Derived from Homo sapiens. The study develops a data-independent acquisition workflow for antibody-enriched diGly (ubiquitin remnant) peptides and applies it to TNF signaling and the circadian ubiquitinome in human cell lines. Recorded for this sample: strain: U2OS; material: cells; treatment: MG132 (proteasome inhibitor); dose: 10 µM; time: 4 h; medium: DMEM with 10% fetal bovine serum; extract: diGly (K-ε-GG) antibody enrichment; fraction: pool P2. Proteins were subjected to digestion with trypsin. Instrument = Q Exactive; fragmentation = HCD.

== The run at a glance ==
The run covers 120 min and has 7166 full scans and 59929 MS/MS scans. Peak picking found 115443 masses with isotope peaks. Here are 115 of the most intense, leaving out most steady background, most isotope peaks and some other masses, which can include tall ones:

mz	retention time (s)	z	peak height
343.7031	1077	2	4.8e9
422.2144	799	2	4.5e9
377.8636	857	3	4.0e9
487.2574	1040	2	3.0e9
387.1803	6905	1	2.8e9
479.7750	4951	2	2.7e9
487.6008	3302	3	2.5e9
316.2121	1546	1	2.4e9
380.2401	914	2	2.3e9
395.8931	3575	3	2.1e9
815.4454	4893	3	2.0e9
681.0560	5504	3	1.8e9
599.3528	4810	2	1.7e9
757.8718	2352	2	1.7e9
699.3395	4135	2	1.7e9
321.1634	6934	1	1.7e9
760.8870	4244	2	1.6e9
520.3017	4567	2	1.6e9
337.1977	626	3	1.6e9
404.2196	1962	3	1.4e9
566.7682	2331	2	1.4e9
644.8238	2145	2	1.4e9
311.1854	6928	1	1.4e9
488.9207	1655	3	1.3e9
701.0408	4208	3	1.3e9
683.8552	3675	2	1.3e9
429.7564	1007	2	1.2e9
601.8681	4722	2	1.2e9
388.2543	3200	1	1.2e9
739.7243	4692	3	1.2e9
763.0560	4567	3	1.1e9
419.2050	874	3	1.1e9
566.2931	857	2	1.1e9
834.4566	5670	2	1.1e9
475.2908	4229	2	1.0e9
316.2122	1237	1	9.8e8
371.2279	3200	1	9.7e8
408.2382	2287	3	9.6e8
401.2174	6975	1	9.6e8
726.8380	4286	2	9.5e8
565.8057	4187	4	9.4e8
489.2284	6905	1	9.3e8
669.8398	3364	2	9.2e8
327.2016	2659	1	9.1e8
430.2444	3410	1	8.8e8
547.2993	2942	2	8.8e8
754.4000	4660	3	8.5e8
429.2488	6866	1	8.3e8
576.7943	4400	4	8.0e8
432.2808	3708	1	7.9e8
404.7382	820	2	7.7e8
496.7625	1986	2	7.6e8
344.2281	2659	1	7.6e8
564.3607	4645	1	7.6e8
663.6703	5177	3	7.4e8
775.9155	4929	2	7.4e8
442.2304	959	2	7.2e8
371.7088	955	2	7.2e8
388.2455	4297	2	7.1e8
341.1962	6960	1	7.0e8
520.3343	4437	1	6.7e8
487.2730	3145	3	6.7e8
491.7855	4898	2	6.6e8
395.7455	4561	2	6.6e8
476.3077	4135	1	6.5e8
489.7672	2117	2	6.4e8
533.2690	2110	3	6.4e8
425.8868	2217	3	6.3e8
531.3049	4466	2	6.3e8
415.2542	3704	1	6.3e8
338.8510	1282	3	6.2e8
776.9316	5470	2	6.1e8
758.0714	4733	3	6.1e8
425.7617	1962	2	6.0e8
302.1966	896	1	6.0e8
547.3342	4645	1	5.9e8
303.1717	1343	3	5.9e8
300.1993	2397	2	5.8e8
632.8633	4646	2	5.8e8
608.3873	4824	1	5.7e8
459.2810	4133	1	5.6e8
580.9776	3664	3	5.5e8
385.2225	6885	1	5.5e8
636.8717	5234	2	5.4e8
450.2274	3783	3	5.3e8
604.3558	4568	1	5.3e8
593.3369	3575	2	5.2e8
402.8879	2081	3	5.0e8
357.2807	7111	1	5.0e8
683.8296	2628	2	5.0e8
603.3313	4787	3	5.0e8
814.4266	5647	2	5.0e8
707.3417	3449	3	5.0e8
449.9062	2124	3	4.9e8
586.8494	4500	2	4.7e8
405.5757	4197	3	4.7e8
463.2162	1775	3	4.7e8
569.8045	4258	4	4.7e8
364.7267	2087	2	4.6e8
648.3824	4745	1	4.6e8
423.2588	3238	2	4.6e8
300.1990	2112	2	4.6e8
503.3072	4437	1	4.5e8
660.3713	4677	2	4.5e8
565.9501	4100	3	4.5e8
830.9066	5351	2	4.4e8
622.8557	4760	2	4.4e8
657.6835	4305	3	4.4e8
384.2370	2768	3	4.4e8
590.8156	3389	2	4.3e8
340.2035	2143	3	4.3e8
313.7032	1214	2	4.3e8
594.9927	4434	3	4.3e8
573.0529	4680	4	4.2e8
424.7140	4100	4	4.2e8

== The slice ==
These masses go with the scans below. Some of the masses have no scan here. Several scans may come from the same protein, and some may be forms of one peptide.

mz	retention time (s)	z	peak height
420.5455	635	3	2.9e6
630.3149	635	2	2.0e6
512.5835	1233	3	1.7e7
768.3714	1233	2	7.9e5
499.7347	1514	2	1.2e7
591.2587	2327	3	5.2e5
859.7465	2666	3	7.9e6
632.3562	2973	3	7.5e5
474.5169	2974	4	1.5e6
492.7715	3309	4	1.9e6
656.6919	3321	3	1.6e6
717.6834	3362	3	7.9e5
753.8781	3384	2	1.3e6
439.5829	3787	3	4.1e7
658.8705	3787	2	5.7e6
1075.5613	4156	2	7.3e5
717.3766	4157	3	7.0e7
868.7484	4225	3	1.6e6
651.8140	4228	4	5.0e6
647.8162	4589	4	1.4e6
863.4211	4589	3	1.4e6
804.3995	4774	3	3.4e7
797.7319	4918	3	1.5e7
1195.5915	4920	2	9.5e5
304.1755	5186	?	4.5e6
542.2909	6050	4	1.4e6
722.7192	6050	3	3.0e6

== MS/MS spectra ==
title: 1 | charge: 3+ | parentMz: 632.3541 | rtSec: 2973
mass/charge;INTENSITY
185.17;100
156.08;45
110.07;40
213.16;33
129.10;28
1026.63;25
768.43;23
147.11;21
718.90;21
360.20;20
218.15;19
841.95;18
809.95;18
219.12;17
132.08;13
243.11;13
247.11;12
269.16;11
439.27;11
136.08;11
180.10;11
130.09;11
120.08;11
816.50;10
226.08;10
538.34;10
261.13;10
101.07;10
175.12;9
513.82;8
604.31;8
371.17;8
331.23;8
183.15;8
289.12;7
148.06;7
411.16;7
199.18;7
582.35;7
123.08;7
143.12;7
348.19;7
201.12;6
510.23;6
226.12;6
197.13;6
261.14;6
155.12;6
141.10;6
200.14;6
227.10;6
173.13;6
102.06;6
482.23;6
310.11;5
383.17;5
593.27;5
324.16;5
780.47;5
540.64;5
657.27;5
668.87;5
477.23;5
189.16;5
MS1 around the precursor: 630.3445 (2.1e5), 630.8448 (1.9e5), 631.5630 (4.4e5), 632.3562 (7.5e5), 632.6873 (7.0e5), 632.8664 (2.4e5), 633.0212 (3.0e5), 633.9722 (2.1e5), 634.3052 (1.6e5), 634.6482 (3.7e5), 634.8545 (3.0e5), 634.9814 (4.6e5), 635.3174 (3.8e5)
Fragment matches:
mz,ion
147.11,y1
218.15,y2
331.23,y3
816.50,y7
1026.63,y9
513.82,y9^2
582.35,y10^2
718.90,y13^2
768.43,y14^2
841.95,y15^2
213.16,b2
360.20,b3
129.10,y1-H2O
130.09,y1-NH3
200.14,y2-H2O
201.12,y2-NH3
809.95,y15-CH4SO^2
185.17,a2
219.12,int(M(+15.99)V-CO)
247.11,int(M(+15.99)V)
261.13,int(IM(+15.99))
310.11,int(GDH)
411.16,int(TGDH)
110.07,immonium H
Peptide candidates:
1. VIM(+15.99)VTGDHPITAK(+114.04)AIAK, probability 99%
Protein: Sodium/potassium-transporting ATPase subunit alpha-1 (ATP1A1, P05023) (or a close relative)

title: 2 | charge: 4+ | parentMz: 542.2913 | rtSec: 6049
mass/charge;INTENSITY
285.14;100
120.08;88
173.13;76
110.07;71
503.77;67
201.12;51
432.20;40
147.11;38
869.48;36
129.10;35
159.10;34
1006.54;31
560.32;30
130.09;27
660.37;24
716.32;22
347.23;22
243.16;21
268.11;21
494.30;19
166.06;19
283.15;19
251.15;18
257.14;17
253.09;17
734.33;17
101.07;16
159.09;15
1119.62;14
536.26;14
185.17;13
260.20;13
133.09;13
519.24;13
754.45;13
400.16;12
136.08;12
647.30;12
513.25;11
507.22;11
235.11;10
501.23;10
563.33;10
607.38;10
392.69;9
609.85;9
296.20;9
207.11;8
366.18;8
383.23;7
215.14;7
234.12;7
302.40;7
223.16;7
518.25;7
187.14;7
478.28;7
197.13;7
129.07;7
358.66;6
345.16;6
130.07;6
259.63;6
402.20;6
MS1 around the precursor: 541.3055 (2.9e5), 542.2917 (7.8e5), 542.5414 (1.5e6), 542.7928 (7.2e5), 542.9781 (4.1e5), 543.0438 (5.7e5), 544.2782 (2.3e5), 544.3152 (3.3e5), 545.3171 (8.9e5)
Fragment matches:
mz,ion
147.11,y1
260.20,y2
347.23,y3
494.30,y4
607.38,y5
754.45,y6
869.48,y7
1006.54,y8
503.77,y8^2
1119.62,y9
560.32,y9^2
609.85,y10^2
660.37,y11^2
478.28,y12^3
285.14,b2
432.20,b3
519.24,b4
647.30,b5
734.33,b6
129.10,y1-H2O
130.09,y1-NH3
501.23,b4-H2O
716.32,b6-H2O
358.66,b6-H2O^2
257.14,a2
173.13,int(SL-CO)
187.14,int(LT-CO)
197.13,int(LT-H2O)
201.12,int(SL)
207.11,int(FS-CO)
215.14,int(LT)
223.16,int(IH-CO)
235.11,int(FS)
251.15,int(IH)
253.09,int(HD)
366.18,int(IHD)
400.16,int(HDF)
513.25,int(IHDF)
101.07,immonium Q
110.07,immonium H
120.08,immonium F
Peptide candidates:
1. FHFSQSLTVIHDFLFSLK, probability 99%
Protein: FAS-associated factor 2 (FAF2, Q96CS3)

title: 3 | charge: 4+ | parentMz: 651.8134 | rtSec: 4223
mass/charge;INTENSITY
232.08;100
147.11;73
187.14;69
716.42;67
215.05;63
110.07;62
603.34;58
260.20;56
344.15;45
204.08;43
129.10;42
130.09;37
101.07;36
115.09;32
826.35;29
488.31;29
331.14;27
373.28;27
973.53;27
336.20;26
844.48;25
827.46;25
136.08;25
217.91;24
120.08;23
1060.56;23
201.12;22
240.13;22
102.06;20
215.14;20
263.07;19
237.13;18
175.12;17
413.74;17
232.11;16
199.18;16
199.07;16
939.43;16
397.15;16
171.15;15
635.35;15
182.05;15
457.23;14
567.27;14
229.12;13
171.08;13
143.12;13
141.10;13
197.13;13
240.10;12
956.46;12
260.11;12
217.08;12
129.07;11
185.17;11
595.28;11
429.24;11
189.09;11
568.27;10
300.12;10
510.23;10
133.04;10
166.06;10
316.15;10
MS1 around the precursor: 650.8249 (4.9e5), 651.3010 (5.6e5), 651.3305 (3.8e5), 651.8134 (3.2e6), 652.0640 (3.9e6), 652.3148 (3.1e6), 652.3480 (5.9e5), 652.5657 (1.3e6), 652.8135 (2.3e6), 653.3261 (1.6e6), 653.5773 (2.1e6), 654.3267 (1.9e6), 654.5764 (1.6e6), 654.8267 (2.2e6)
Fragment matches:
mz,ion
147.11,y1
260.20,y2
373.28,y3
187.14,y3^2
488.31,y4
603.34,y5
716.42,y6
844.48,y7
973.53,y8
1060.56,y9
232.08,b2
331.14,b3
567.27,b5
826.35,b8
939.43,b9
129.10,y1-H2O
130.09,y1-NH3
827.46,y7-NH3
413.74,y7-H2O^2
204.08,a2
171.08,int(TS-H2O)
189.09,int(TS)
199.07,int(SE-H2O)
201.12,int(DL-CO)
217.08,int(SE)
229.12,int(DL)
232.11,int(C(+57.02)V-CO)
237.13,int(VH)
260.11,int(C(+57.02)V)
263.07,int(DM(+15.99))
316.15,int(SDL)
336.20,int(VVH)
344.15,int(LDD)
397.15,int(HGSD)
457.23,int(LDDI)
101.07,immonium Q
102.06,immonium E
110.07,immonium H
133.04,immonium C(cam)
Peptide candidates:
1. AC(+57.02)VVHGSDLK(+114.04)DM(+15.99)TSEQLDDILK, probability 99%
Protein: Sodium/potassium-transporting ATPase subunit alpha-1 (ATP1A1, P05023)

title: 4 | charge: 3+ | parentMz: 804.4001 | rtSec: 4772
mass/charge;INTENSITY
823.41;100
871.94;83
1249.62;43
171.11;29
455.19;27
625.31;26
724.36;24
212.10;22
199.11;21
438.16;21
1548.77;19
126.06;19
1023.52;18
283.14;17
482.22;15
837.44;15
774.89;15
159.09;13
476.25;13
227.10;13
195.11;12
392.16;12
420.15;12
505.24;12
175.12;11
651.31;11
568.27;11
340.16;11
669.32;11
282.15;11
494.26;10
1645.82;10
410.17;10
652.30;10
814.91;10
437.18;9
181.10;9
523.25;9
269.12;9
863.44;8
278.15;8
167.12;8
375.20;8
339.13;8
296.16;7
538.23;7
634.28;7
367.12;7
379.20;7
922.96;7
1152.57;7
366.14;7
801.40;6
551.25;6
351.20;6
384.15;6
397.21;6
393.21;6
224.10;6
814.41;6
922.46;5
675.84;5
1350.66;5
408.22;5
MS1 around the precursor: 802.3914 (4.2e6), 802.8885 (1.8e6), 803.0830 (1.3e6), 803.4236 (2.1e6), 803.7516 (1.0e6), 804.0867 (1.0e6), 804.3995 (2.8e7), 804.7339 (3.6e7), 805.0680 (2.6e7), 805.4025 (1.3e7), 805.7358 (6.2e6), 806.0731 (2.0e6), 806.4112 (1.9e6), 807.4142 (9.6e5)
Fragment matches:
mz,ion
175.12,y1
482.22,y3
724.36,y4
837.44,y5
1023.52,y6
1152.57,y7
1249.62,y8
625.31,y8^2
1350.66,y9
675.84,y9^2
1548.77,y11
774.89,y11^2
1645.82,y12
823.41,y12^2
871.94,y13^2
922.46,y14^2
384.15,b4
455.19,b5
568.27,b6
669.32,b7
863.44,b9
814.41,y12-H2O^2
366.14,b4-H2O
367.12,b4-NH3
437.18,b5-H2O
438.16,b5-NH3
551.25,b6-NH3
651.31,b7-H2O
652.30,b7-NH3
167.12,int(PP-CO)
171.11,int(TP-CO)
181.10,int(TP-H2O)
195.11,int(PP)
199.11,int(TP)
212.10,int(PN)
227.10,int(PE)
269.12,int(GPN)
278.15,int(TPP-H2O)
283.14,int(PNA)
296.16,int(TPP)
340.16,int(GPNA)
393.21,int(TPPP)
397.21,int(PPTT)
494.26,int(PPPTT)
159.09,immonium W
814.91,y12-H2O^2 isotope
922.96,y14^2 isotope
Peptide candidates:
1. DGPNALTPPPTTPEWIK(+114.04)FC(+57.02)R, probability 99%
Protein: Sodium/potassium-transporting ATPase subunit alpha-1 (ATP1A1, P05023)

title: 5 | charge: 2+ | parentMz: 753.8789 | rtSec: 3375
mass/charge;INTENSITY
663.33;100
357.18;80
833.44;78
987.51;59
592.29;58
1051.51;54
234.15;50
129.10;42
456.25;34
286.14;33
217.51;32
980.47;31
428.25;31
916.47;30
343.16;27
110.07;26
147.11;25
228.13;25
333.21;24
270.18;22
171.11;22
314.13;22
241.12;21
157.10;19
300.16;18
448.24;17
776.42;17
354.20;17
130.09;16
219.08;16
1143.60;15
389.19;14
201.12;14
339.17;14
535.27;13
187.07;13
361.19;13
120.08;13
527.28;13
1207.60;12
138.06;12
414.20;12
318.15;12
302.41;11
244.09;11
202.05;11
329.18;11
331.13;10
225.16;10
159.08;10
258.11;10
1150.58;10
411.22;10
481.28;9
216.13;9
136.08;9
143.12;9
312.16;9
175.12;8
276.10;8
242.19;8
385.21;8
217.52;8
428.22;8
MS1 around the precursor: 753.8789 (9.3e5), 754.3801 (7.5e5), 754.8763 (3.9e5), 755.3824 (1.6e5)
Fragment matches:
mz,ion
147.11,y1
234.15,y2
333.21,y3
448.24,y4
535.27,y5
592.29,y6
663.33,y7
776.42,y8
833.44,y9
980.47,y10
1051.51,y11
1150.58,y12
1207.60,y13
187.07,b2
300.16,b3
357.18,b4
456.25,b5
527.28,b6
129.10,y1-H2O
130.09,y1-NH3
216.13,y2-H2O
916.47,y10-CH4SO
987.51,y11-CH4SO
1143.60,y13-CH4SO
339.17,b4-H2O
159.08,a2
329.18,a4
428.25,a5
143.12,int(IG-CO)
157.10,int(GV)
171.11,int(IG)
219.08,int(AM(+15.99))
228.13,int(GVA)
270.18,int(IGV)
276.10,int(AM(+15.99)G)
286.14,int(DIG)
318.15,int(VAM(+15.99))
331.13,int(AGSD)
385.21,int(DIGV)
389.19,int(AM(+15.99)GI)
Peptide candidates:
1. ADIGVAM(+15.99)GIAGSDVSK, probability 99%
Protein: Sodium/potassium-transporting ATPase subunit alpha-1 (ATP1A1, P05023) (or a close relative)

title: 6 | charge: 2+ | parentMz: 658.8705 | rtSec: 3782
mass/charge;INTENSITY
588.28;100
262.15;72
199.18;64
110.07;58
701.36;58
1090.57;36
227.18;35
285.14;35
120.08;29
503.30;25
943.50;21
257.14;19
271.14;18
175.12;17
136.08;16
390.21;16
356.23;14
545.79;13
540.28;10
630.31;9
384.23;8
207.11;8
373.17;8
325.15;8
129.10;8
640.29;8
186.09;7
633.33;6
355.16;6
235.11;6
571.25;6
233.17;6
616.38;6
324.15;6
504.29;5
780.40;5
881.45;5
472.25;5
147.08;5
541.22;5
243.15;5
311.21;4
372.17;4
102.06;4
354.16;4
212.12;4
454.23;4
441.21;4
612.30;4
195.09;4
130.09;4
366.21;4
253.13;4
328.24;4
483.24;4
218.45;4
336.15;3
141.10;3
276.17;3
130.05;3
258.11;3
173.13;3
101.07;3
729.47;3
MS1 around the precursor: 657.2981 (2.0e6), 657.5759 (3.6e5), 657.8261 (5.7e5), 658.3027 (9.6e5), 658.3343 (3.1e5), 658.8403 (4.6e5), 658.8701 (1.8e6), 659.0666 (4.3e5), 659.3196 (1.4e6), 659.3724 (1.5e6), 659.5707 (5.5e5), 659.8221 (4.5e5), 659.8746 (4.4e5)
Fragment matches:
mz,ion
175.12,y1
262.15,y2
588.28,y5
701.36,y6
943.50,y7
472.25,y7^2
1090.57,y8
545.79,y8^2
227.18,b2
616.38,b4
729.47,b5
571.25,y5-NH3
199.18,a2
328.24,int(K(+114.04)L-CO)
356.23,int(K(+114.04)L)
390.21,int(FK(+114.04))
503.30,int(IFK(+114.04))
120.08,immonium F
Peptide candidates:
1. IIFK(+114.04)LPNDSR, probability 99%
Protein: FAS-associated factor 2 (FAF2, Q96CS3)

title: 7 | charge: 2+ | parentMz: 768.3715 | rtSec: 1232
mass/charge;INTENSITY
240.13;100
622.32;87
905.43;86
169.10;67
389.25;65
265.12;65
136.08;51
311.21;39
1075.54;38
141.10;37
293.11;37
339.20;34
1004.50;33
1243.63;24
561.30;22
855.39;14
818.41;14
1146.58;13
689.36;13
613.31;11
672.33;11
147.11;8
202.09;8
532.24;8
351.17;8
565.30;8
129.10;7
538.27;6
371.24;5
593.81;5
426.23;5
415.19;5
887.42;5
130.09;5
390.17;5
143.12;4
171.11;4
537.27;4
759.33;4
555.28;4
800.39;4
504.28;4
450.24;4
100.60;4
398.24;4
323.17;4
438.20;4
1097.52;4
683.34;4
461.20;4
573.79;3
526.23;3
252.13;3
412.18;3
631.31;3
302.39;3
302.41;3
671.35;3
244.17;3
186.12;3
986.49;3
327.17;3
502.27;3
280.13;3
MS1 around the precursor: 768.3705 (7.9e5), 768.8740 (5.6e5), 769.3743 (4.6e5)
Fragment matches:
mz,ion
147.11,y1
389.25,y2
504.28,y3
561.30,y4
689.36,y5
818.41,y6
905.43,y7
1004.50,y8
1075.54,y9
538.27,y9^2
1146.58,y10
573.79,y10^2
1243.63,y11
622.32,y11^2
293.11,b2
390.17,b3
461.20,b4
532.24,b5
631.31,b6
129.10,y1-H2O
130.09,y1-NH3
371.24,y2-H2O
671.35,y5-H2O
672.33,y5-NH3
800.39,y6-H2O
887.42,y7-H2O
986.49,y8-H2O
613.31,y11-H2O^2
265.12,a2
141.10,int(PA-CO)
143.12,int(AV-CO)
169.10,int(PA)
171.11,int(AV)
240.13,int(PAA)
339.20,int(PAAV)
415.19,int(GDK(+114.04))
426.23,int(PAAVS)
555.28,int(PAAVSE)
136.08,immonium Y
Peptide candidates:
1. YEPAAVSEQGDK(+114.04)K, probability 99%
Protein: Sodium/potassium-transporting ATPase subunit alpha-1 (ATP1A1, P05023)

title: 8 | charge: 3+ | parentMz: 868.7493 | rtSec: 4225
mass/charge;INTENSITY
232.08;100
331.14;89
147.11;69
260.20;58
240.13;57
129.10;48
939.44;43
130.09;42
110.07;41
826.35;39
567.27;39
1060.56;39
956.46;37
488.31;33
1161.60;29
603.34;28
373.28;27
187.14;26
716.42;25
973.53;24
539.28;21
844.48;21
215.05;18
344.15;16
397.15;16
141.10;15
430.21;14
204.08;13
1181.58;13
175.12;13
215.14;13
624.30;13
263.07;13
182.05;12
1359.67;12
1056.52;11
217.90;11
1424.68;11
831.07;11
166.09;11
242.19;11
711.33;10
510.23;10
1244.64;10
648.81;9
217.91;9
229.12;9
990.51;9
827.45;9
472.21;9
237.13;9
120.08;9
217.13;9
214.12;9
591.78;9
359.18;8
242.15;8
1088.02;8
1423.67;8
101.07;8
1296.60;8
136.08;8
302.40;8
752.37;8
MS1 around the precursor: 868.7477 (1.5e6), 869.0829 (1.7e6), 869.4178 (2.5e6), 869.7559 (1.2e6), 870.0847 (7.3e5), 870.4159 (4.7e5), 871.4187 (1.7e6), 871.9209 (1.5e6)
The same neutral mass as scan 3, at another charge and at about the same time. The peaks in common include scan 3's y3, y3^2, y4, y5, y6, y7, y8 and y9.
Fragment matches:
mz,ion
147.11,y1
260.20,y2
373.28,y3
187.14,y3^2
488.31,y4
603.34,y5
716.42,y6
844.48,y7
973.53,y8
1060.56,y9
1161.60,y10
1423.67,y12
1088.02,y18^2
232.08,b2
331.14,b3
430.21,b4
567.27,b5
624.30,b6
711.33,b7
826.35,b8
939.44,b9
1181.58,b10
1296.60,b11
648.81,b11^2
129.10,y1-H2O
130.09,y1-NH3
242.19,y2-H2O
827.45,y7-NH3
1244.64,y11-CH4SO
1359.67,y12-CH4SO
204.08,a2
539.28,a5
229.12,int(DL)
237.13,int(VH)
242.15,int(QL)
263.07,int(DM(+15.99))
344.15,int(LDD)
359.18,int(C(+57.02)VV)
397.15,int(HGSD)
472.21,int(QLDD)
101.07,immonium Q
110.07,immonium H
1424.68,y12 isotope
Peptide candidates:
1. AC(+57.02)VVHGSDLK(+114.04)DM(+15.99)TSEQLDDILK, probability 99%
Protein: Sodium/potassium-transporting ATPase subunit alpha-1 (ATP1A1, P05023)

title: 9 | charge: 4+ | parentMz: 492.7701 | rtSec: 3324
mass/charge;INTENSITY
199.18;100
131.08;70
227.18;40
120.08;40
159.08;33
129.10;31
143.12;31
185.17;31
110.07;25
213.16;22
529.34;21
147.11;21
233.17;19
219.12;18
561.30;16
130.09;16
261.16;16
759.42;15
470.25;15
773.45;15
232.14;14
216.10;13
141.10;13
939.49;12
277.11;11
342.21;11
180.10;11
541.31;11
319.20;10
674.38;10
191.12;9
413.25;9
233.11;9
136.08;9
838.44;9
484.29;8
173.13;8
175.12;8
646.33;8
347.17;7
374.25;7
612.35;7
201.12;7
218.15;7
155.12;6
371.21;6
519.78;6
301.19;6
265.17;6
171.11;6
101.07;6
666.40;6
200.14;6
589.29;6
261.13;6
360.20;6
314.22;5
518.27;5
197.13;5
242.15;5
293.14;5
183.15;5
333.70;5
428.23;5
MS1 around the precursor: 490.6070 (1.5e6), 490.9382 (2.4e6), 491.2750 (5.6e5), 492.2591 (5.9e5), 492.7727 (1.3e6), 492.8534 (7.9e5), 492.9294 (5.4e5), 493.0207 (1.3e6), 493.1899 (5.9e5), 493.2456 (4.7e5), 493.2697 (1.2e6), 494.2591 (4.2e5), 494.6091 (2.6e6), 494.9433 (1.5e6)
Fragment matches:
mz,ion
147.11,y1
218.15,y2
319.20,y3
529.34,y5
265.17,y5^2
666.40,y6
333.70,y6^2
838.44,y8
939.49,y9
470.25,y9^2
519.78,y10^2
159.08,b2
216.10,b3
129.10,y1-H2O
130.09,y1-NH3
200.14,y2-H2O
201.12,y2-NH3
301.19,y3-H2O
131.08,a2
242.15,int(AGI)
360.20,int(VIM(+15.99))
413.25,int(GIK(+114.04))
484.29,int(AGIK(+114.04))
110.07,immonium H
Peptide candidates:
1. SAGIK(+114.04)VIM(+15.99)VTGDHPITAK, probability 99%
Protein: Sodium/potassium-transporting ATPase subunit alpha-1 (ATP1A1, P05023) (or a close relative)

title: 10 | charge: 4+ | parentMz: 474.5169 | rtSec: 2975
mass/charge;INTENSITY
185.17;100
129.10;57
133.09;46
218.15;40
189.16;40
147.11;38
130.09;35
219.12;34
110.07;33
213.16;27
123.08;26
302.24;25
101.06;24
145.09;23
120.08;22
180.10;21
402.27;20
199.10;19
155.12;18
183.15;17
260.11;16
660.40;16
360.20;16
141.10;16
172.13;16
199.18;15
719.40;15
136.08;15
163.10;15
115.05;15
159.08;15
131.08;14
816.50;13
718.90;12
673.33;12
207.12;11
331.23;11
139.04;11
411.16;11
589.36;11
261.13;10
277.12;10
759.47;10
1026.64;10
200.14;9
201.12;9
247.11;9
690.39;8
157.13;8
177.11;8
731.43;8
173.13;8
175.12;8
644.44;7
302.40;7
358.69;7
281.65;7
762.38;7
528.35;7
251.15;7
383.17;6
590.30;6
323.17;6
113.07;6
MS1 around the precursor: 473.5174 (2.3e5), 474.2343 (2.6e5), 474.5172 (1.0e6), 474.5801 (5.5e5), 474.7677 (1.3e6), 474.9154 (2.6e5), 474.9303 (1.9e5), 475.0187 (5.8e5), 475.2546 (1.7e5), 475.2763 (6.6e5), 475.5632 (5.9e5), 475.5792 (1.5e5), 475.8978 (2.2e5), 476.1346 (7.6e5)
The same neutral mass as scan 1, at another charge and at about the same time. Shared peaks include that scan's b2, b3, y1, y2, y3, y7, y9 and y13^2.
Fragment matches:
mz,ion
147.11,y1
218.15,y2
331.23,y3
402.27,y4
816.50,y7
1026.64,y9
718.90,y13^2
213.16,b2
360.20,b3
129.10,y1-H2O
130.09,y1-NH3
200.14,y2-H2O
201.12,y2-NH3
185.17,a2
411.16,int(TGDH)
110.07,immonium H
719.40,y13^2 isotope
Peptide candidates:
1. VIM(+15.99)VTGDHPITAK(+114.04)AIAK, probability 99%
Protein: Sodium/potassium-transporting ATPase subunit alpha-1 (ATP1A1, P05023) (or a close relative)

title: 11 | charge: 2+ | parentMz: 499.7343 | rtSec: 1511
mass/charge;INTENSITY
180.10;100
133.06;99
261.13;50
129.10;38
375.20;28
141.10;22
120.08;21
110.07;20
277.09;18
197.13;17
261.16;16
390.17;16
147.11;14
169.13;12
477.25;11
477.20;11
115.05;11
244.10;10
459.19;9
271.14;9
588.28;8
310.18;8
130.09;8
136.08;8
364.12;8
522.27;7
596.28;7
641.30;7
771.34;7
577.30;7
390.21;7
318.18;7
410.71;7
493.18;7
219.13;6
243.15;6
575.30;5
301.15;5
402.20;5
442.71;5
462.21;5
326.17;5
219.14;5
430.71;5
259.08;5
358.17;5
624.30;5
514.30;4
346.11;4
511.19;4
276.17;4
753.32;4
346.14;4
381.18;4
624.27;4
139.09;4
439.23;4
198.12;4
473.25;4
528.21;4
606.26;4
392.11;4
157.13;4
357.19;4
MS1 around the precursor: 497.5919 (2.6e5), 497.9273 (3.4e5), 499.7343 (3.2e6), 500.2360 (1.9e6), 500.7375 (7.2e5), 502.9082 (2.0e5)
Fragment matches:
mz,ion
133.06,y1
375.20,y2
522.27,y3
261.13,b2
390.17,b3
477.20,b4
624.27,b5
115.05,y1-H2O
357.19,y2-H2O
358.17,y2-NH3
197.13,b2-CH4SO
326.17,b3-CH4SO
459.19,b4-H2O
606.26,b5-H2O
596.28,a5
346.11,int(M(+15.99)ES-H2O)
364.12,int(M(+15.99)ES)
477.25,int(SFK(+114.04))
511.19,int(M(+15.99)ESF)
120.08,immonium F
Peptide candidates:
1. IM(+15.99)ESFK(+114.04)N, probability 99%
Protein: Sodium/potassium-transporting ATPase subunit alpha-1 (ATP1A1, P05023) (or a close relative)

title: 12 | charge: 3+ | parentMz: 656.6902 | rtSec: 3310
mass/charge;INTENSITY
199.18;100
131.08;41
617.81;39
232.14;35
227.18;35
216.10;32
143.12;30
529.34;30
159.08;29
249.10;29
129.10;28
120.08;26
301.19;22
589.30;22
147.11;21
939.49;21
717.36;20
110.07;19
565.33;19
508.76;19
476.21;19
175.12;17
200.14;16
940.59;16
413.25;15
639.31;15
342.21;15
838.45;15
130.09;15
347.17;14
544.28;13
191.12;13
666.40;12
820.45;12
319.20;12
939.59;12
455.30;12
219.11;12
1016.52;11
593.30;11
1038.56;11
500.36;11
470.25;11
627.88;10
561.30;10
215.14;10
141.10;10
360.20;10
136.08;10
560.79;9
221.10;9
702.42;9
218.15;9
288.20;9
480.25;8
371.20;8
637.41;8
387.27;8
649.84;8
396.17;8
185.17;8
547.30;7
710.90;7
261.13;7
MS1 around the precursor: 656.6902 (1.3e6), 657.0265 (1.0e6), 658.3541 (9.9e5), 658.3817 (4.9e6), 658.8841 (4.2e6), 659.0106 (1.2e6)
Same neutral mass as scan 9, at another charge and at about the same time. The peaks in common include scan 9's y1, y2, y3, y5, y6, y8, y9 and y9^2.
Fragment matches:
mz,ion
147.11,y1
218.15,y2
319.20,y3
529.34,y5
666.40,y6
838.45,y8
939.49,y9
470.25,y9^2
1038.56,y10
593.30,y11^2
649.84,y12^2
820.45,y14^2
159.08,b2
216.10,b3
129.10,y1-H2O
130.09,y1-NH3
200.14,y2-H2O
301.19,y3-H2O
561.30,y11-CH4SO^2
131.08,a2
360.20,int(VIM(+15.99))
413.25,int(GIK(+114.04))
455.30,int(IK(+114.04)V)
110.07,immonium H
Peptide candidates:
1. SAGIK(+114.04)VIM(+15.99)VTGDHPITAK, probability 99%
Protein: Sodium/potassium-transporting ATPase subunit alpha-1 (ATP1A1, P05023) (or a close relative)

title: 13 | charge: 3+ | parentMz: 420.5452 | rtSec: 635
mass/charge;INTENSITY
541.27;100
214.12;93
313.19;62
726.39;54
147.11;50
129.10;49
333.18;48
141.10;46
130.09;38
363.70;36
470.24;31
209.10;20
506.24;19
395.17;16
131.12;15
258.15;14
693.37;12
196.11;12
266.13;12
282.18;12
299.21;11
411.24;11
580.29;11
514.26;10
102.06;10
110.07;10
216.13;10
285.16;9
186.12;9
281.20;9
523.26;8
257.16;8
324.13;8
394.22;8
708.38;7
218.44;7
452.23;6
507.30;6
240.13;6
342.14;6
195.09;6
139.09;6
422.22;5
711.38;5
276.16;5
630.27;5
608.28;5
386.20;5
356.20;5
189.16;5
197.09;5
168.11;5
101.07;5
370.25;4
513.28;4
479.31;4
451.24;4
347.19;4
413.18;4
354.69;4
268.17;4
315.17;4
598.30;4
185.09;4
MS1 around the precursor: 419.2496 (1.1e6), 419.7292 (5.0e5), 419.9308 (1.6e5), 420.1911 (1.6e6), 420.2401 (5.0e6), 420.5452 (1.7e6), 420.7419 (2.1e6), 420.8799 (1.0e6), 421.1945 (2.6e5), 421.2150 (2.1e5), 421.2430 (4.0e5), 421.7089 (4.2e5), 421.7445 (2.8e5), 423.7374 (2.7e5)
Fragment matches:
mz,ion
147.11,y1
630.27,b4
129.10,y1-H2O
130.09,y1-NH3
257.16,y2-H2O
258.15,y2-NH3
386.20,y3-NH3
513.28,y4-H2O
514.26,y4-NH3
101.07,immonium Q
102.06,immonium E
Peptide candidates:
1. K(+114.04)EEEVQQQK, probability 90%
Protein: FAS-associated factor 2 (FAF2, Q96CS3)

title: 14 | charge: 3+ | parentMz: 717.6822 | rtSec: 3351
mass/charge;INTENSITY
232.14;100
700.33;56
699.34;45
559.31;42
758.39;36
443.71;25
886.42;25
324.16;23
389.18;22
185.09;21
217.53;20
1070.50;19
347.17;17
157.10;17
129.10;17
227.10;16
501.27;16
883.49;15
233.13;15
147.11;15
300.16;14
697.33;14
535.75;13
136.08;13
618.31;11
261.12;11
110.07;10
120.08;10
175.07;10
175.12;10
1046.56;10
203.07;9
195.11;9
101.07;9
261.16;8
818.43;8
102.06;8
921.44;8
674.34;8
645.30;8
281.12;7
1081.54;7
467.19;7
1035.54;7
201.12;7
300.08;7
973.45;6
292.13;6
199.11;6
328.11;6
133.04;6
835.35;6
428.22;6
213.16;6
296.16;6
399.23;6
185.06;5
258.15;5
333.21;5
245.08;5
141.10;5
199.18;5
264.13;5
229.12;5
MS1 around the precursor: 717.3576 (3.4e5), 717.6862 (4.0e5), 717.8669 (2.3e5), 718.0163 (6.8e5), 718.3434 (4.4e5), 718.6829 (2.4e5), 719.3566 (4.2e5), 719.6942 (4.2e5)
Fragment matches:
mz,ion
147.11,y1
333.21,y3
559.31,y5
674.34,y6
886.42,y8
443.71,y8^2
973.45,y9
1070.50,y10
535.75,y10^2
697.33,y13^2
645.30,b4
758.39,b5
428.22,b6^2
1081.54,b8
129.10,y1-H2O
324.16,int(PPE)
328.11,int(PDD)
102.06,immonium E
133.04,immonium C(cam)
Peptide candidates:
1. K(+114.04)LEC(+57.02)LPPEPSPDDPESVK, probability 99%
Protein: FAS-associated factor 2 (FAF2, Q96CS3)
Looks chimeric with: PYQYPALTPEQK/2 at m/z 717.87, with b2 261.12, b3 389.18, y4 501.27, y8 883.49, y9 1046.56

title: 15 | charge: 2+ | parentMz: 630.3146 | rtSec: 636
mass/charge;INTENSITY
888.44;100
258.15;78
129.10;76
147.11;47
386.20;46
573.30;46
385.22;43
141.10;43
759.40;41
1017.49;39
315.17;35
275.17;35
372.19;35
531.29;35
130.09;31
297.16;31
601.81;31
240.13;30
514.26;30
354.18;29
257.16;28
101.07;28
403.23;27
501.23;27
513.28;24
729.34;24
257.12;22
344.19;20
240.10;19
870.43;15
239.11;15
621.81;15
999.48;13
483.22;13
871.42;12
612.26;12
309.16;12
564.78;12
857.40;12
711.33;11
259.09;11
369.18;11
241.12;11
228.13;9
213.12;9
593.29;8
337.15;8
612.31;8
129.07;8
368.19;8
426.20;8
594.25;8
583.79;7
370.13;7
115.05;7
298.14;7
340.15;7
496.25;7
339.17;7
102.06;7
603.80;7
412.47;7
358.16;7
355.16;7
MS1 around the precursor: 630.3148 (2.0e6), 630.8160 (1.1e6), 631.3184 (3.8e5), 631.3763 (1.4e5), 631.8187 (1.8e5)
Fragment matches:
mz,ion
147.11,y1
275.17,y2
403.23,y3
531.29,y4
759.40,y6
888.44,y7
1017.49,y8
372.19,b2
501.23,b3
729.34,b5
857.40,b6
129.10,y1-H2O
130.09,y1-NH3
257.16,y2-H2O
258.15,y2-NH3
385.22,y3-H2O
386.20,y3-NH3
513.28,y4-H2O
514.26,y4-NH3
870.43,y7-H2O
871.42,y7-NH3
999.48,y8-H2O
354.18,b2-H2O
355.16,b2-NH3
483.22,b3-H2O
612.26,b4-H2O
711.33,b5-H2O
344.19,a2
621.81,p-NH3^2
228.13,int(VQ)
257.12,int(QQ)
259.09,int(EE)
340.15,int(EEV-H2O)
358.16,int(EEV)
101.07,immonium Q
102.06,immonium E
Peptide candidates:
1. K(+114.04)EEEVQQQK, probability 99%
Protein: FAS-associated factor 2 (FAF2, Q96CS3)

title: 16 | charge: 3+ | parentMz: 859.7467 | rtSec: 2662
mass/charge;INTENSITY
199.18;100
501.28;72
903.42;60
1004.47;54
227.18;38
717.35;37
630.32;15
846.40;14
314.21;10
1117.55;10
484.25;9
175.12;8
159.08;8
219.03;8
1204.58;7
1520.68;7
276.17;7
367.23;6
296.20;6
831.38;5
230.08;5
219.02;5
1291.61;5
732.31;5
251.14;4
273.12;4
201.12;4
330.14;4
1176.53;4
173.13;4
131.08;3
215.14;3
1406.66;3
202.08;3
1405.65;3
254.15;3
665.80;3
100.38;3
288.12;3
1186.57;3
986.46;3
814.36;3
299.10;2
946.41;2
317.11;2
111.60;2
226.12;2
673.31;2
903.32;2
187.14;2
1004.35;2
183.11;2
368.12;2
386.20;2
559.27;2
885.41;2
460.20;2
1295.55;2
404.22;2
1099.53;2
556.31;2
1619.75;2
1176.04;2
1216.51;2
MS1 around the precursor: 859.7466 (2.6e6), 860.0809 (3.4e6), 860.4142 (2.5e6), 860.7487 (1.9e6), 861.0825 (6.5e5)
Fragment matches:
mz,ion
175.12,y1
276.17,y2
404.22,y3
501.28,y4
251.14,y4^2
630.32,y5
717.35,y6
846.40,y7
903.42,y8
1004.47,y9
1117.55,y10
1204.58,y11
1291.61,y12
1405.65,y13
1520.68,y14
1619.75,y15
1176.04,y21^2
227.18,b2
314.21,b3
556.31,b6
484.25,y4-NH3
885.41,y8-H2O
986.46,y9-H2O
1099.53,y10-H2O
1186.57,y11-H2O
296.20,b3-H2O
367.23,b4-H2O
199.18,a2
131.08,int(SA-CO)
159.08,int(SA)
173.13,int(IS-CO)
183.11,int(IS-H2O)
187.14,int(LT-CO)
201.12,int(IS)
202.08,int(NS)
215.14,int(LT)
226.12,int(PQ)
230.08,int(DN)
273.12,int(SAN)
288.12,int(TGE)
299.10,int(DNS-H2O)
317.11,int(DNS)
330.14,int(SANG)
386.20,int(ISAN)
460.20,int(GC(+57.02)K(+114.04))
559.27,int(GC(+57.02)K(+114.04)V)
1176.53,y21^2 isotope
1406.66,y13 isotope
Peptide candidates:
1. IISANGC(+57.02)K(+114.04)VDNSSLTGESEPQTR, probability 99%
Protein: Sodium/potassium-transporting ATPase subunit alpha-1 (ATP1A1, P05023)

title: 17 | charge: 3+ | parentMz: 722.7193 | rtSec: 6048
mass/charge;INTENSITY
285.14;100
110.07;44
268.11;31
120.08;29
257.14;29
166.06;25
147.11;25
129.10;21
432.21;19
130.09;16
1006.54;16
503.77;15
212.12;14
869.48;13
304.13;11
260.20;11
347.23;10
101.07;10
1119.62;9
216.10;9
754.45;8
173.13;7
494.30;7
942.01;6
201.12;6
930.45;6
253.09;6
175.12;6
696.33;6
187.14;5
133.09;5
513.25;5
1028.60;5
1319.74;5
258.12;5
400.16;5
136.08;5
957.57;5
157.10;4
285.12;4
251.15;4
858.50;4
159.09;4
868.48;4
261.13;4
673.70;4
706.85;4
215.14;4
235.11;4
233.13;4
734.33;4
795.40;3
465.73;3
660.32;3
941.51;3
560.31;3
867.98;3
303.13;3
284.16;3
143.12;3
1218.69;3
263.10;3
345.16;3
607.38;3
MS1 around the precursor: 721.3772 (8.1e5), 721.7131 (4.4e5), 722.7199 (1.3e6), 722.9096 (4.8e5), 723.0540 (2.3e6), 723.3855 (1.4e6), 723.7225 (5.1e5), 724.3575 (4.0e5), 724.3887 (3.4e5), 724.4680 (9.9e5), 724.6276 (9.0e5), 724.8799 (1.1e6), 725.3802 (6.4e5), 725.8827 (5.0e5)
Same neutral mass as scan 2, at another charge and at about the same time. The peaks in common include that scan's y4, y5, y6, y7, y8, y8^2, y9 and y9^2.
Fragment matches:
mz,ion
147.11,y1
260.20,y2
347.23,y3
494.30,y4
607.38,y5
754.45,y6
869.48,y7
1006.54,y8
503.77,y8^2
1119.62,y9
560.31,y9^2
1218.69,y10
1319.74,y11
867.98,y15^2
941.51,y16^2
673.70,y17^3
285.14,b2
432.21,b3
734.33,b6
706.85,b12^2
129.10,y1-H2O
130.09,y1-NH3
930.45,b8-H2O
465.73,b8-H2O^2
257.14,a2
173.13,int(SL-CO)
187.14,int(LT-CO)
201.12,int(SL)
215.14,int(LT)
216.10,int(SQ)
235.11,int(FS)
251.15,int(IH)
253.09,int(HD)
263.10,int(DF)
285.12,int(SQS-H2O)
303.13,int(SQS)
400.16,int(HDF)
513.25,int(IHDF)
101.07,immonium Q
110.07,immonium H
120.08,immonium F
868.48,y15^2 isotope
942.01,y16^2 isotope
Peptide candidates:
1. FHFSQSLTVIHDFLFSLK, probability 99%
Protein: FAS-associated factor 2 (FAF2, Q96CS3)

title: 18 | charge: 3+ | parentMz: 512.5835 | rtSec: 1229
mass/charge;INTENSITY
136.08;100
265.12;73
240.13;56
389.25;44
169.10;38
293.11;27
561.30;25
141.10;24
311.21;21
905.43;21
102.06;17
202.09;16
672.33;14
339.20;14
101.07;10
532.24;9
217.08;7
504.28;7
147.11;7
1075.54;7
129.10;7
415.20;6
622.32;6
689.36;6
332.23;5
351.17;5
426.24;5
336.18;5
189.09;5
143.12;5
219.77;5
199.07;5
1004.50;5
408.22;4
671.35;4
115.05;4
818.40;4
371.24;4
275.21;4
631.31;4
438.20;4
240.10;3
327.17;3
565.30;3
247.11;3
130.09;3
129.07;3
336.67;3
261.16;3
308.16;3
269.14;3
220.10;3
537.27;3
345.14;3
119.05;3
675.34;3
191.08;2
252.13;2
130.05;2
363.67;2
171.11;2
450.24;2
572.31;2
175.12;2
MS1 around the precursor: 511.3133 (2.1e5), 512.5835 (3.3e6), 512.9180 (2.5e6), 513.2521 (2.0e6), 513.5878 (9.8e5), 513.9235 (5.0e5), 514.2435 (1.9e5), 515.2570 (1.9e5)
The same neutral mass as scan 7, at another charge and at about the same time. The peaks in common include scan 7's y3, y4, y5, y6, y7, y8, y9 and y11^2.
Fragment matches:
mz,ion
147.11,y1
389.25,y2
504.28,y3
561.30,y4
689.36,y5
818.40,y6
905.43,y7
1004.50,y8
1075.54,y9
622.32,y11^2
293.11,b2
532.24,b5
631.31,b6
129.10,y1-H2O
130.09,y1-NH3
371.24,y2-H2O
671.35,y5-H2O
672.33,y5-NH3
336.18,y5-H2O^2
336.67,y5-NH3^2
265.12,a2
141.10,int(PA-CO)
143.12,int(AV-CO)
169.10,int(PA)
171.11,int(AV)
189.09,int(SE-CO)
199.07,int(SE-H2O)
217.08,int(SE)
240.13,int(PAA)
339.20,int(PAAV)
345.14,int(SEQ)
415.20,int(GDK(+114.04))
426.24,int(PAAVS)
101.07,immonium Q
102.06,immonium E
136.08,immonium Y
Peptide candidates:
1. YEPAAVSEQGDK(+114.04)K, probability 99%
Protein: Sodium/potassium-transporting ATPase subunit alpha-1 (ATP1A1, P05023)

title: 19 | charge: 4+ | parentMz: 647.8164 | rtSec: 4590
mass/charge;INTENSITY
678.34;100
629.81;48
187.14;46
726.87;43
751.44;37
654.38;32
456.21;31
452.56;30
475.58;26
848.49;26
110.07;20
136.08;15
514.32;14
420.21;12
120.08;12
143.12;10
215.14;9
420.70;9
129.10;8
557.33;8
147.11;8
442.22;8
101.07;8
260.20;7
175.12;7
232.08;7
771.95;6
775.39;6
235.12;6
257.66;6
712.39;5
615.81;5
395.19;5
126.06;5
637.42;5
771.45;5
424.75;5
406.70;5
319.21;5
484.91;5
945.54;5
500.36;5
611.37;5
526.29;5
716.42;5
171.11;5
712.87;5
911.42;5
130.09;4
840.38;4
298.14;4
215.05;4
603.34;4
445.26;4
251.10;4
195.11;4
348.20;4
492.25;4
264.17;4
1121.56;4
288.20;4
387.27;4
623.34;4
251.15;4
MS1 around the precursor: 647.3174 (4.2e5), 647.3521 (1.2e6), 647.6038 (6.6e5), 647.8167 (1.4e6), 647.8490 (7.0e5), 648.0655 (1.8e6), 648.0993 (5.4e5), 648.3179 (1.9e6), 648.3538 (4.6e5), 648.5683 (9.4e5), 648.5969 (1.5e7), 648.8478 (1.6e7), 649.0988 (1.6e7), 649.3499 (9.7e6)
Against scan 3, the neutral mass is about 15.99 Da lighter. Recurring here: that scan's b2, y1, y2, y3^2, y5 and y6.
Fragment matches:
mz,ion
147.11,y1
260.20,y2
187.14,y3^2
603.34,y5
716.42,y6
232.08,b2
129.10,y1-H2O
130.09,y1-NH3
101.07,immonium Q
110.07,immonium H
Peptide candidates:
1. AC(+57.02)VVHGSDLK(+114.04)DMTSEQLDDILK, probability 90%
Protein: Sodium/potassium-transporting ATPase subunit alpha-1 (ATP1A1, P05023)
Looks chimeric with: GALHPGC(+57.02)FAPLHPPPPPPPPPAELK/4 at m/z 648.60, with y5 557.33, y6 654.38, y7 751.44, b8 840.38, y8 848.49, b9 911.42, y9 945.54, b11 1121.56

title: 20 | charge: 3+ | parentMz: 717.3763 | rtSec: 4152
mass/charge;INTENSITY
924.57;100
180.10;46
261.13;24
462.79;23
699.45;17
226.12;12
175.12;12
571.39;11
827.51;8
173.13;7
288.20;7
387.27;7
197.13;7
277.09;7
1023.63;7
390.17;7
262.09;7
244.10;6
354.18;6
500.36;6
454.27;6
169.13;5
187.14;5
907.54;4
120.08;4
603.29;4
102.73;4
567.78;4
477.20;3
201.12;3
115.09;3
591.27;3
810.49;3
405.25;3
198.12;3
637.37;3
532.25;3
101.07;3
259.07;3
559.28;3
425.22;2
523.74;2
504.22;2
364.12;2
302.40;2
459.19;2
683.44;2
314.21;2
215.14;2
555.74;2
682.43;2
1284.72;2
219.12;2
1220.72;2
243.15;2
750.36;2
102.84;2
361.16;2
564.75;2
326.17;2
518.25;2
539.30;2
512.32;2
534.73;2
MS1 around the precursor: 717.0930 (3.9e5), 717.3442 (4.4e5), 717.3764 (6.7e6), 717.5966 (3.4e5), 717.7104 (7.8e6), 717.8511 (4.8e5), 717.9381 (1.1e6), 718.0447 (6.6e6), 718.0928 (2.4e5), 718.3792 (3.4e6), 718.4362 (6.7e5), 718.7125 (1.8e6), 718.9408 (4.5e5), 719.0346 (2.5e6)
Compared with scan 11, the neutral mass is about 1151.65 Da heavier. Shared peaks include that scan's b2, b3 and b4. Shifted by that mass: that scan's y1 to 1284.72 (y11 here).
Fragment matches:
mz,ion
175.12,y1
288.20,y2
387.27,y3
500.36,y4
571.39,y5
699.45,y6
827.51,y7
924.57,y8
462.79,y8^2
1023.63,y9
512.32,y9^2
1284.72,y11
261.13,b2
390.17,b3
477.20,b4
682.43,y6-NH3
810.49,y7-NH3
907.54,y8-NH3
454.27,y8-NH3^2
197.13,b2-CH4SO
326.17,b3-CH4SO
459.19,b4-H2O
555.74,b8-NH3^2
198.12,int(PQ-CO)
226.12,int(PQ)
259.07,int(M(+15.99)E-H2O)
262.09,int(NM(+15.99))
277.09,int(M(+15.99)E)
354.18,int(PQQ)
361.16,int(NM(+15.99)V)
364.12,int(M(+15.99)ES)
425.22,int(PQQA)
504.22,int(K(+114.04)NM(+15.99))
603.29,int(K(+114.04)NM(+15.99)V)
637.37,int(PQQALV)
101.07,immonium Q
120.08,immonium F
Peptide candidates:
1. IM(+15.99)ESFK(+114.04)NM(+15.99)VPQQALVIR, probability 99%
Protein: Sodium/potassium-transporting ATPase subunit alpha-1 (ATP1A1, P05023) (or a close relative)

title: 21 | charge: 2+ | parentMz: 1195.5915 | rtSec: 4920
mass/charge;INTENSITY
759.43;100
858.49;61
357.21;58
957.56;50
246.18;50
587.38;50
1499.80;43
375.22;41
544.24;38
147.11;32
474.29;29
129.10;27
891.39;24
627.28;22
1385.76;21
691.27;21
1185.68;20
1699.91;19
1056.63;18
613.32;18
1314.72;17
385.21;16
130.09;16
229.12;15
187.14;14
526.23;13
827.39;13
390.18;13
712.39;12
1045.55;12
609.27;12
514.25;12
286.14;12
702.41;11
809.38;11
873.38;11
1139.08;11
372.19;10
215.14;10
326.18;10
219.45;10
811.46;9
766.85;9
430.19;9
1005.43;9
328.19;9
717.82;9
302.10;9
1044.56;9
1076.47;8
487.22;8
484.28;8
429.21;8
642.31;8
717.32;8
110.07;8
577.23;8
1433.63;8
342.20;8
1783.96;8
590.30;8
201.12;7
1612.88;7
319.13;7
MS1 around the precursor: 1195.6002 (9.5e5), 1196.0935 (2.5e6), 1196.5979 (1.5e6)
Fragment matches:
mz,ion
147.11,y1
246.18,y2
375.22,y3
474.29,y4
587.38,y5
702.41,y6
759.43,y7
858.49,y8
957.56,y9
1056.63,y10
1185.68,y11
1314.72,y12
1385.76,y13
1499.80,y14
1612.88,y15
1699.91,y16
302.10,b3
544.24,b4
691.27,b5
891.39,b7
1005.43,b8
1076.47,b9
1433.63,b12
717.32,b12^2
766.85,b13^2
129.10,y1-H2O
130.09,y1-NH3
357.21,y3-H2O
526.23,b4-H2O
627.28,b5-CH4SO
827.39,b7-CH4SO
873.38,b7-H2O
201.12,int(SI)
229.12,int(EV)
286.14,int(GDL)
328.19,int(EVV)
342.20,int(LVE)
372.19,int(EK(+114.04))
385.21,int(VGDL)
390.18,int(K(+114.04)M(+15.99))
429.21,int(GEK(+114.04))
590.30,int(K(+114.04)M(+15.99)SI)
717.82,b12^2 isotope
Peptide candidates:
1. N(+0.98)GEK(+114.04)M(+15.99)SINAEEVVVGDLVEVK, probability 90%
Protein: Sodium/potassium-transporting ATPase subunit alpha-1 (ATP1A1, P05023)

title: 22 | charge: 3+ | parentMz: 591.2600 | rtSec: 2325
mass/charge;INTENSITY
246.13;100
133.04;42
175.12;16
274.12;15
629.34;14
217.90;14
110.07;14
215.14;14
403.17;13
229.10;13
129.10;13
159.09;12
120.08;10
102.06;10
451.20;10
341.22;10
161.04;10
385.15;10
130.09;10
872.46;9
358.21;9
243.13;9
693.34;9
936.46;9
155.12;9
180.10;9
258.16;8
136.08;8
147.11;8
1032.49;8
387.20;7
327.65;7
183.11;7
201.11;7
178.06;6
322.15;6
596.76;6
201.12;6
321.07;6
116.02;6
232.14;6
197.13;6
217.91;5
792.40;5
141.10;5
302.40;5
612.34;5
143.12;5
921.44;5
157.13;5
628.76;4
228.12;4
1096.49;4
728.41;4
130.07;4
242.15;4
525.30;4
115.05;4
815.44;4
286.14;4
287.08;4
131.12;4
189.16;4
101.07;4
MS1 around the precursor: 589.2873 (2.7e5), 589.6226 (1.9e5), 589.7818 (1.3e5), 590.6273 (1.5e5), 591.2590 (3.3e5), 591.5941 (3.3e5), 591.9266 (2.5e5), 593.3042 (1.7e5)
Fragment matches:
mz,ion
175.12,y1
322.15,y2
451.20,y3
693.34,y4
792.40,y5
936.46,y7
1096.49,y8
628.76,y9^2
274.12,b2
403.17,b3
258.16,y2-CH4SO
387.20,y3-CH4SO
629.34,y4-CH4SO
728.41,y5-CH4SO
815.44,y6-CH4SO
872.46,y7-CH4SO
1032.49,y8-CH4SO
596.76,y9-CH4SO^2
385.15,b3-H2O
133.04,a1
246.13,a2
102.06,immonium E
Peptide candidates:
1. C(+57.02)IELC(+57.02)C(+57.02)GSVK(+114.04)EM(+15.99)R, probability 99%
Protein: Sodium/potassium-transporting ATPase subunit alpha-1 (ATP1A1, P05023)

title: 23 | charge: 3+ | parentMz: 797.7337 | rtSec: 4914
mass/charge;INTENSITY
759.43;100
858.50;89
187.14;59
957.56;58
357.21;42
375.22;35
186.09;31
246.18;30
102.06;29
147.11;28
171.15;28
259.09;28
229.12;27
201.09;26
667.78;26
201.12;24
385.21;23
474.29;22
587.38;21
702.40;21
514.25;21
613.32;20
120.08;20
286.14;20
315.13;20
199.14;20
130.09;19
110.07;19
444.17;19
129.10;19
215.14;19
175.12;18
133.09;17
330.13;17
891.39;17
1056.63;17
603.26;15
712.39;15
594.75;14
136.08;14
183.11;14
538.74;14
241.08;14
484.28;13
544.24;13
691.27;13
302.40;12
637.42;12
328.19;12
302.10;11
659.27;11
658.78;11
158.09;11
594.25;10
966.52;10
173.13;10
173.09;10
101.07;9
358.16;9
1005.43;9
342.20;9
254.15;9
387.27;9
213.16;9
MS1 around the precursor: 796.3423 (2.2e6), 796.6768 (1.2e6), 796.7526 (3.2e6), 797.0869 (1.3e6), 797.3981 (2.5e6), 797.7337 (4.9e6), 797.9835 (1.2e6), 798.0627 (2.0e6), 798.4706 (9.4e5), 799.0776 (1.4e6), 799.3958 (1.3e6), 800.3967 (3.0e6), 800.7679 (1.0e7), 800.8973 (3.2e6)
Fragment matches:
mz,ion
147.11,y1
246.18,y2
375.22,y3
474.29,y4
587.38,y5
702.40,y6
759.43,y7
858.50,y8
957.56,y9
1056.63,y10
302.10,b3
544.24,b4
691.27,b5
891.39,b7
1005.43,b8
538.74,b9^2
603.26,b10^2
667.78,b11^2
129.10,y1-H2O
130.09,y1-NH3
357.21,y3-H2O
594.25,b10-H2O^2
594.75,b10-NH3^2
658.78,b11-H2O^2
659.27,b11-NH3^2
158.09,int(NA-CO)
171.15,int(VV-CO)
173.09,int(AE-CO)
173.13,int(SI-CO)
183.11,int(SI-H2O)
186.09,int(NA)
199.14,int(VV)
201.09,int(AE)
201.12,int(SI)
213.16,int(LV)
229.12,int(EV)
241.08,int(EE-H2O)
259.09,int(EE)
286.14,int(GDL)
315.13,int(NAE)
328.19,int(EVV)
330.13,int(AEE)
342.20,int(LVE)
358.16,int(EEV)
385.21,int(VGDL)
444.17,int(NAEE)
102.06,immonium E
Peptide candidates:
1. N(+0.98)GEK(+114.04)M(+15.99)SINAEEVVVGDLVEVK via the M+1 peak, probability 90%
Protein: Sodium/potassium-transporting ATPase subunit alpha-1 (ATP1A1, P05023)

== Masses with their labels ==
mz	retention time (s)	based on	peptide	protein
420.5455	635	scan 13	K(+114.04)EEEVQQQK	FAF2
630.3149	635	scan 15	K(+114.04)EEEVQQQK	FAF2
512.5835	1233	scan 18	YEPAAVSEQGDK(+114.04)K	ATP1A1
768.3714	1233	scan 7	YEPAAVSEQGDK(+114.04)K	ATP1A1
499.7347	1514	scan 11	IM(+15.99)ESFK(+114.04)N	ATP1A1 (or a close relative)
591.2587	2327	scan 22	C(+57.02)IELC(+57.02)C(+57.02)GSVK(+114.04)EM(+15.99)R	ATP1A1
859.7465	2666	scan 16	IISANGC(+57.02)K(+114.04)VDNSSLTGESEPQTR	ATP1A1
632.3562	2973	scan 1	VIM(+15.99)VTGDHPITAK(+114.04)AIAK	ATP1A1 (or a close relative)
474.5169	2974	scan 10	VIM(+15.99)VTGDHPITAK(+114.04)AIAK	ATP1A1 (or a close relative)
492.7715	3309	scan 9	SAGIK(+114.04)VIM(+15.99)VTGDHPITAK	ATP1A1 (or a close relative)
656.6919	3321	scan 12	SAGIK(+114.04)VIM(+15.99)VTGDHPITAK	ATP1A1 (or a close relative)
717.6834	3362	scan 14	K(+114.04)LEC(+57.02)LPPEPSPDDPESVK	FAF2
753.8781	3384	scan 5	ADIGVAM(+15.99)GIAGSDVSK	ATP1A1 (or a close relative)
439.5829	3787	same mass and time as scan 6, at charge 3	IIFK(+114.04)LPNDSR	FAF2
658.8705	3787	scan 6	IIFK(+114.04)LPNDSR	FAF2
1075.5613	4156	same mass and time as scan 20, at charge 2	IM(+15.99)ESFK(+114.04)NM(+15.99)VPQQALVIR	ATP1A1 (or a close relative)
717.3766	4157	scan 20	IM(+15.99)ESFK(+114.04)NM(+15.99)VPQQALVIR	ATP1A1 (or a close relative)
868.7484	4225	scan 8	AC(+57.02)VVHGSDLK(+114.04)DM(+15.99)TSEQLDDILK	ATP1A1
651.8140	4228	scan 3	AC(+57.02)VVHGSDLK(+114.04)DM(+15.99)TSEQLDDILK	ATP1A1
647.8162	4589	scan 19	AC(+57.02)VVHGSDLK(+114.04)DMTSEQLDDILK	ATP1A1
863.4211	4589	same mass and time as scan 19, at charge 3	AC(+57.02)VVHGSDLK(+114.04)DMTSEQLDDILK	ATP1A1
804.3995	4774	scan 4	DGPNALTPPPTTPEWIK(+114.04)FC(+57.02)R	ATP1A1
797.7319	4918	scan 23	N(+0.98)GEK(+114.04)M(+15.99)SINAEEVVVGDLVEVK via the M+1 peak	ATP1A1
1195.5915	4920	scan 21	N(+0.98)GEK(+114.04)M(+15.99)SINAEEVVVGDLVEVK	ATP1A1
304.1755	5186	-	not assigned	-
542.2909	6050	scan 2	FHFSQSLTVIHDFLFSLK	FAF2
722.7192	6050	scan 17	FHFSQSLTVIHDFLFSLK	FAF2

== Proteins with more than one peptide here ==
- Scans 1, 3, 4, 5, 7, 8, 9, 10, 11, 12, 16, 18, 19, 20, 21, 22 and 23: 11 peptides of Sodium/potassium-transporting ATPase subunit alpha-1 (ATP1A1, P05023). These scans cover residues 10-22, 75-94, 157-194, 205-227, 459-471, 608-629, 662-683 and 728-743 of its 1023 residues. 5 of the peptides could also come from a close relative.
- Scans 2, 6, 13, 14, 15 and 17: 4 peptides of FAS-associated factor 2 (FAF2, Q96CS3). These scans cover residues 321-329, 346-373 and 378-395 of its 445 residues.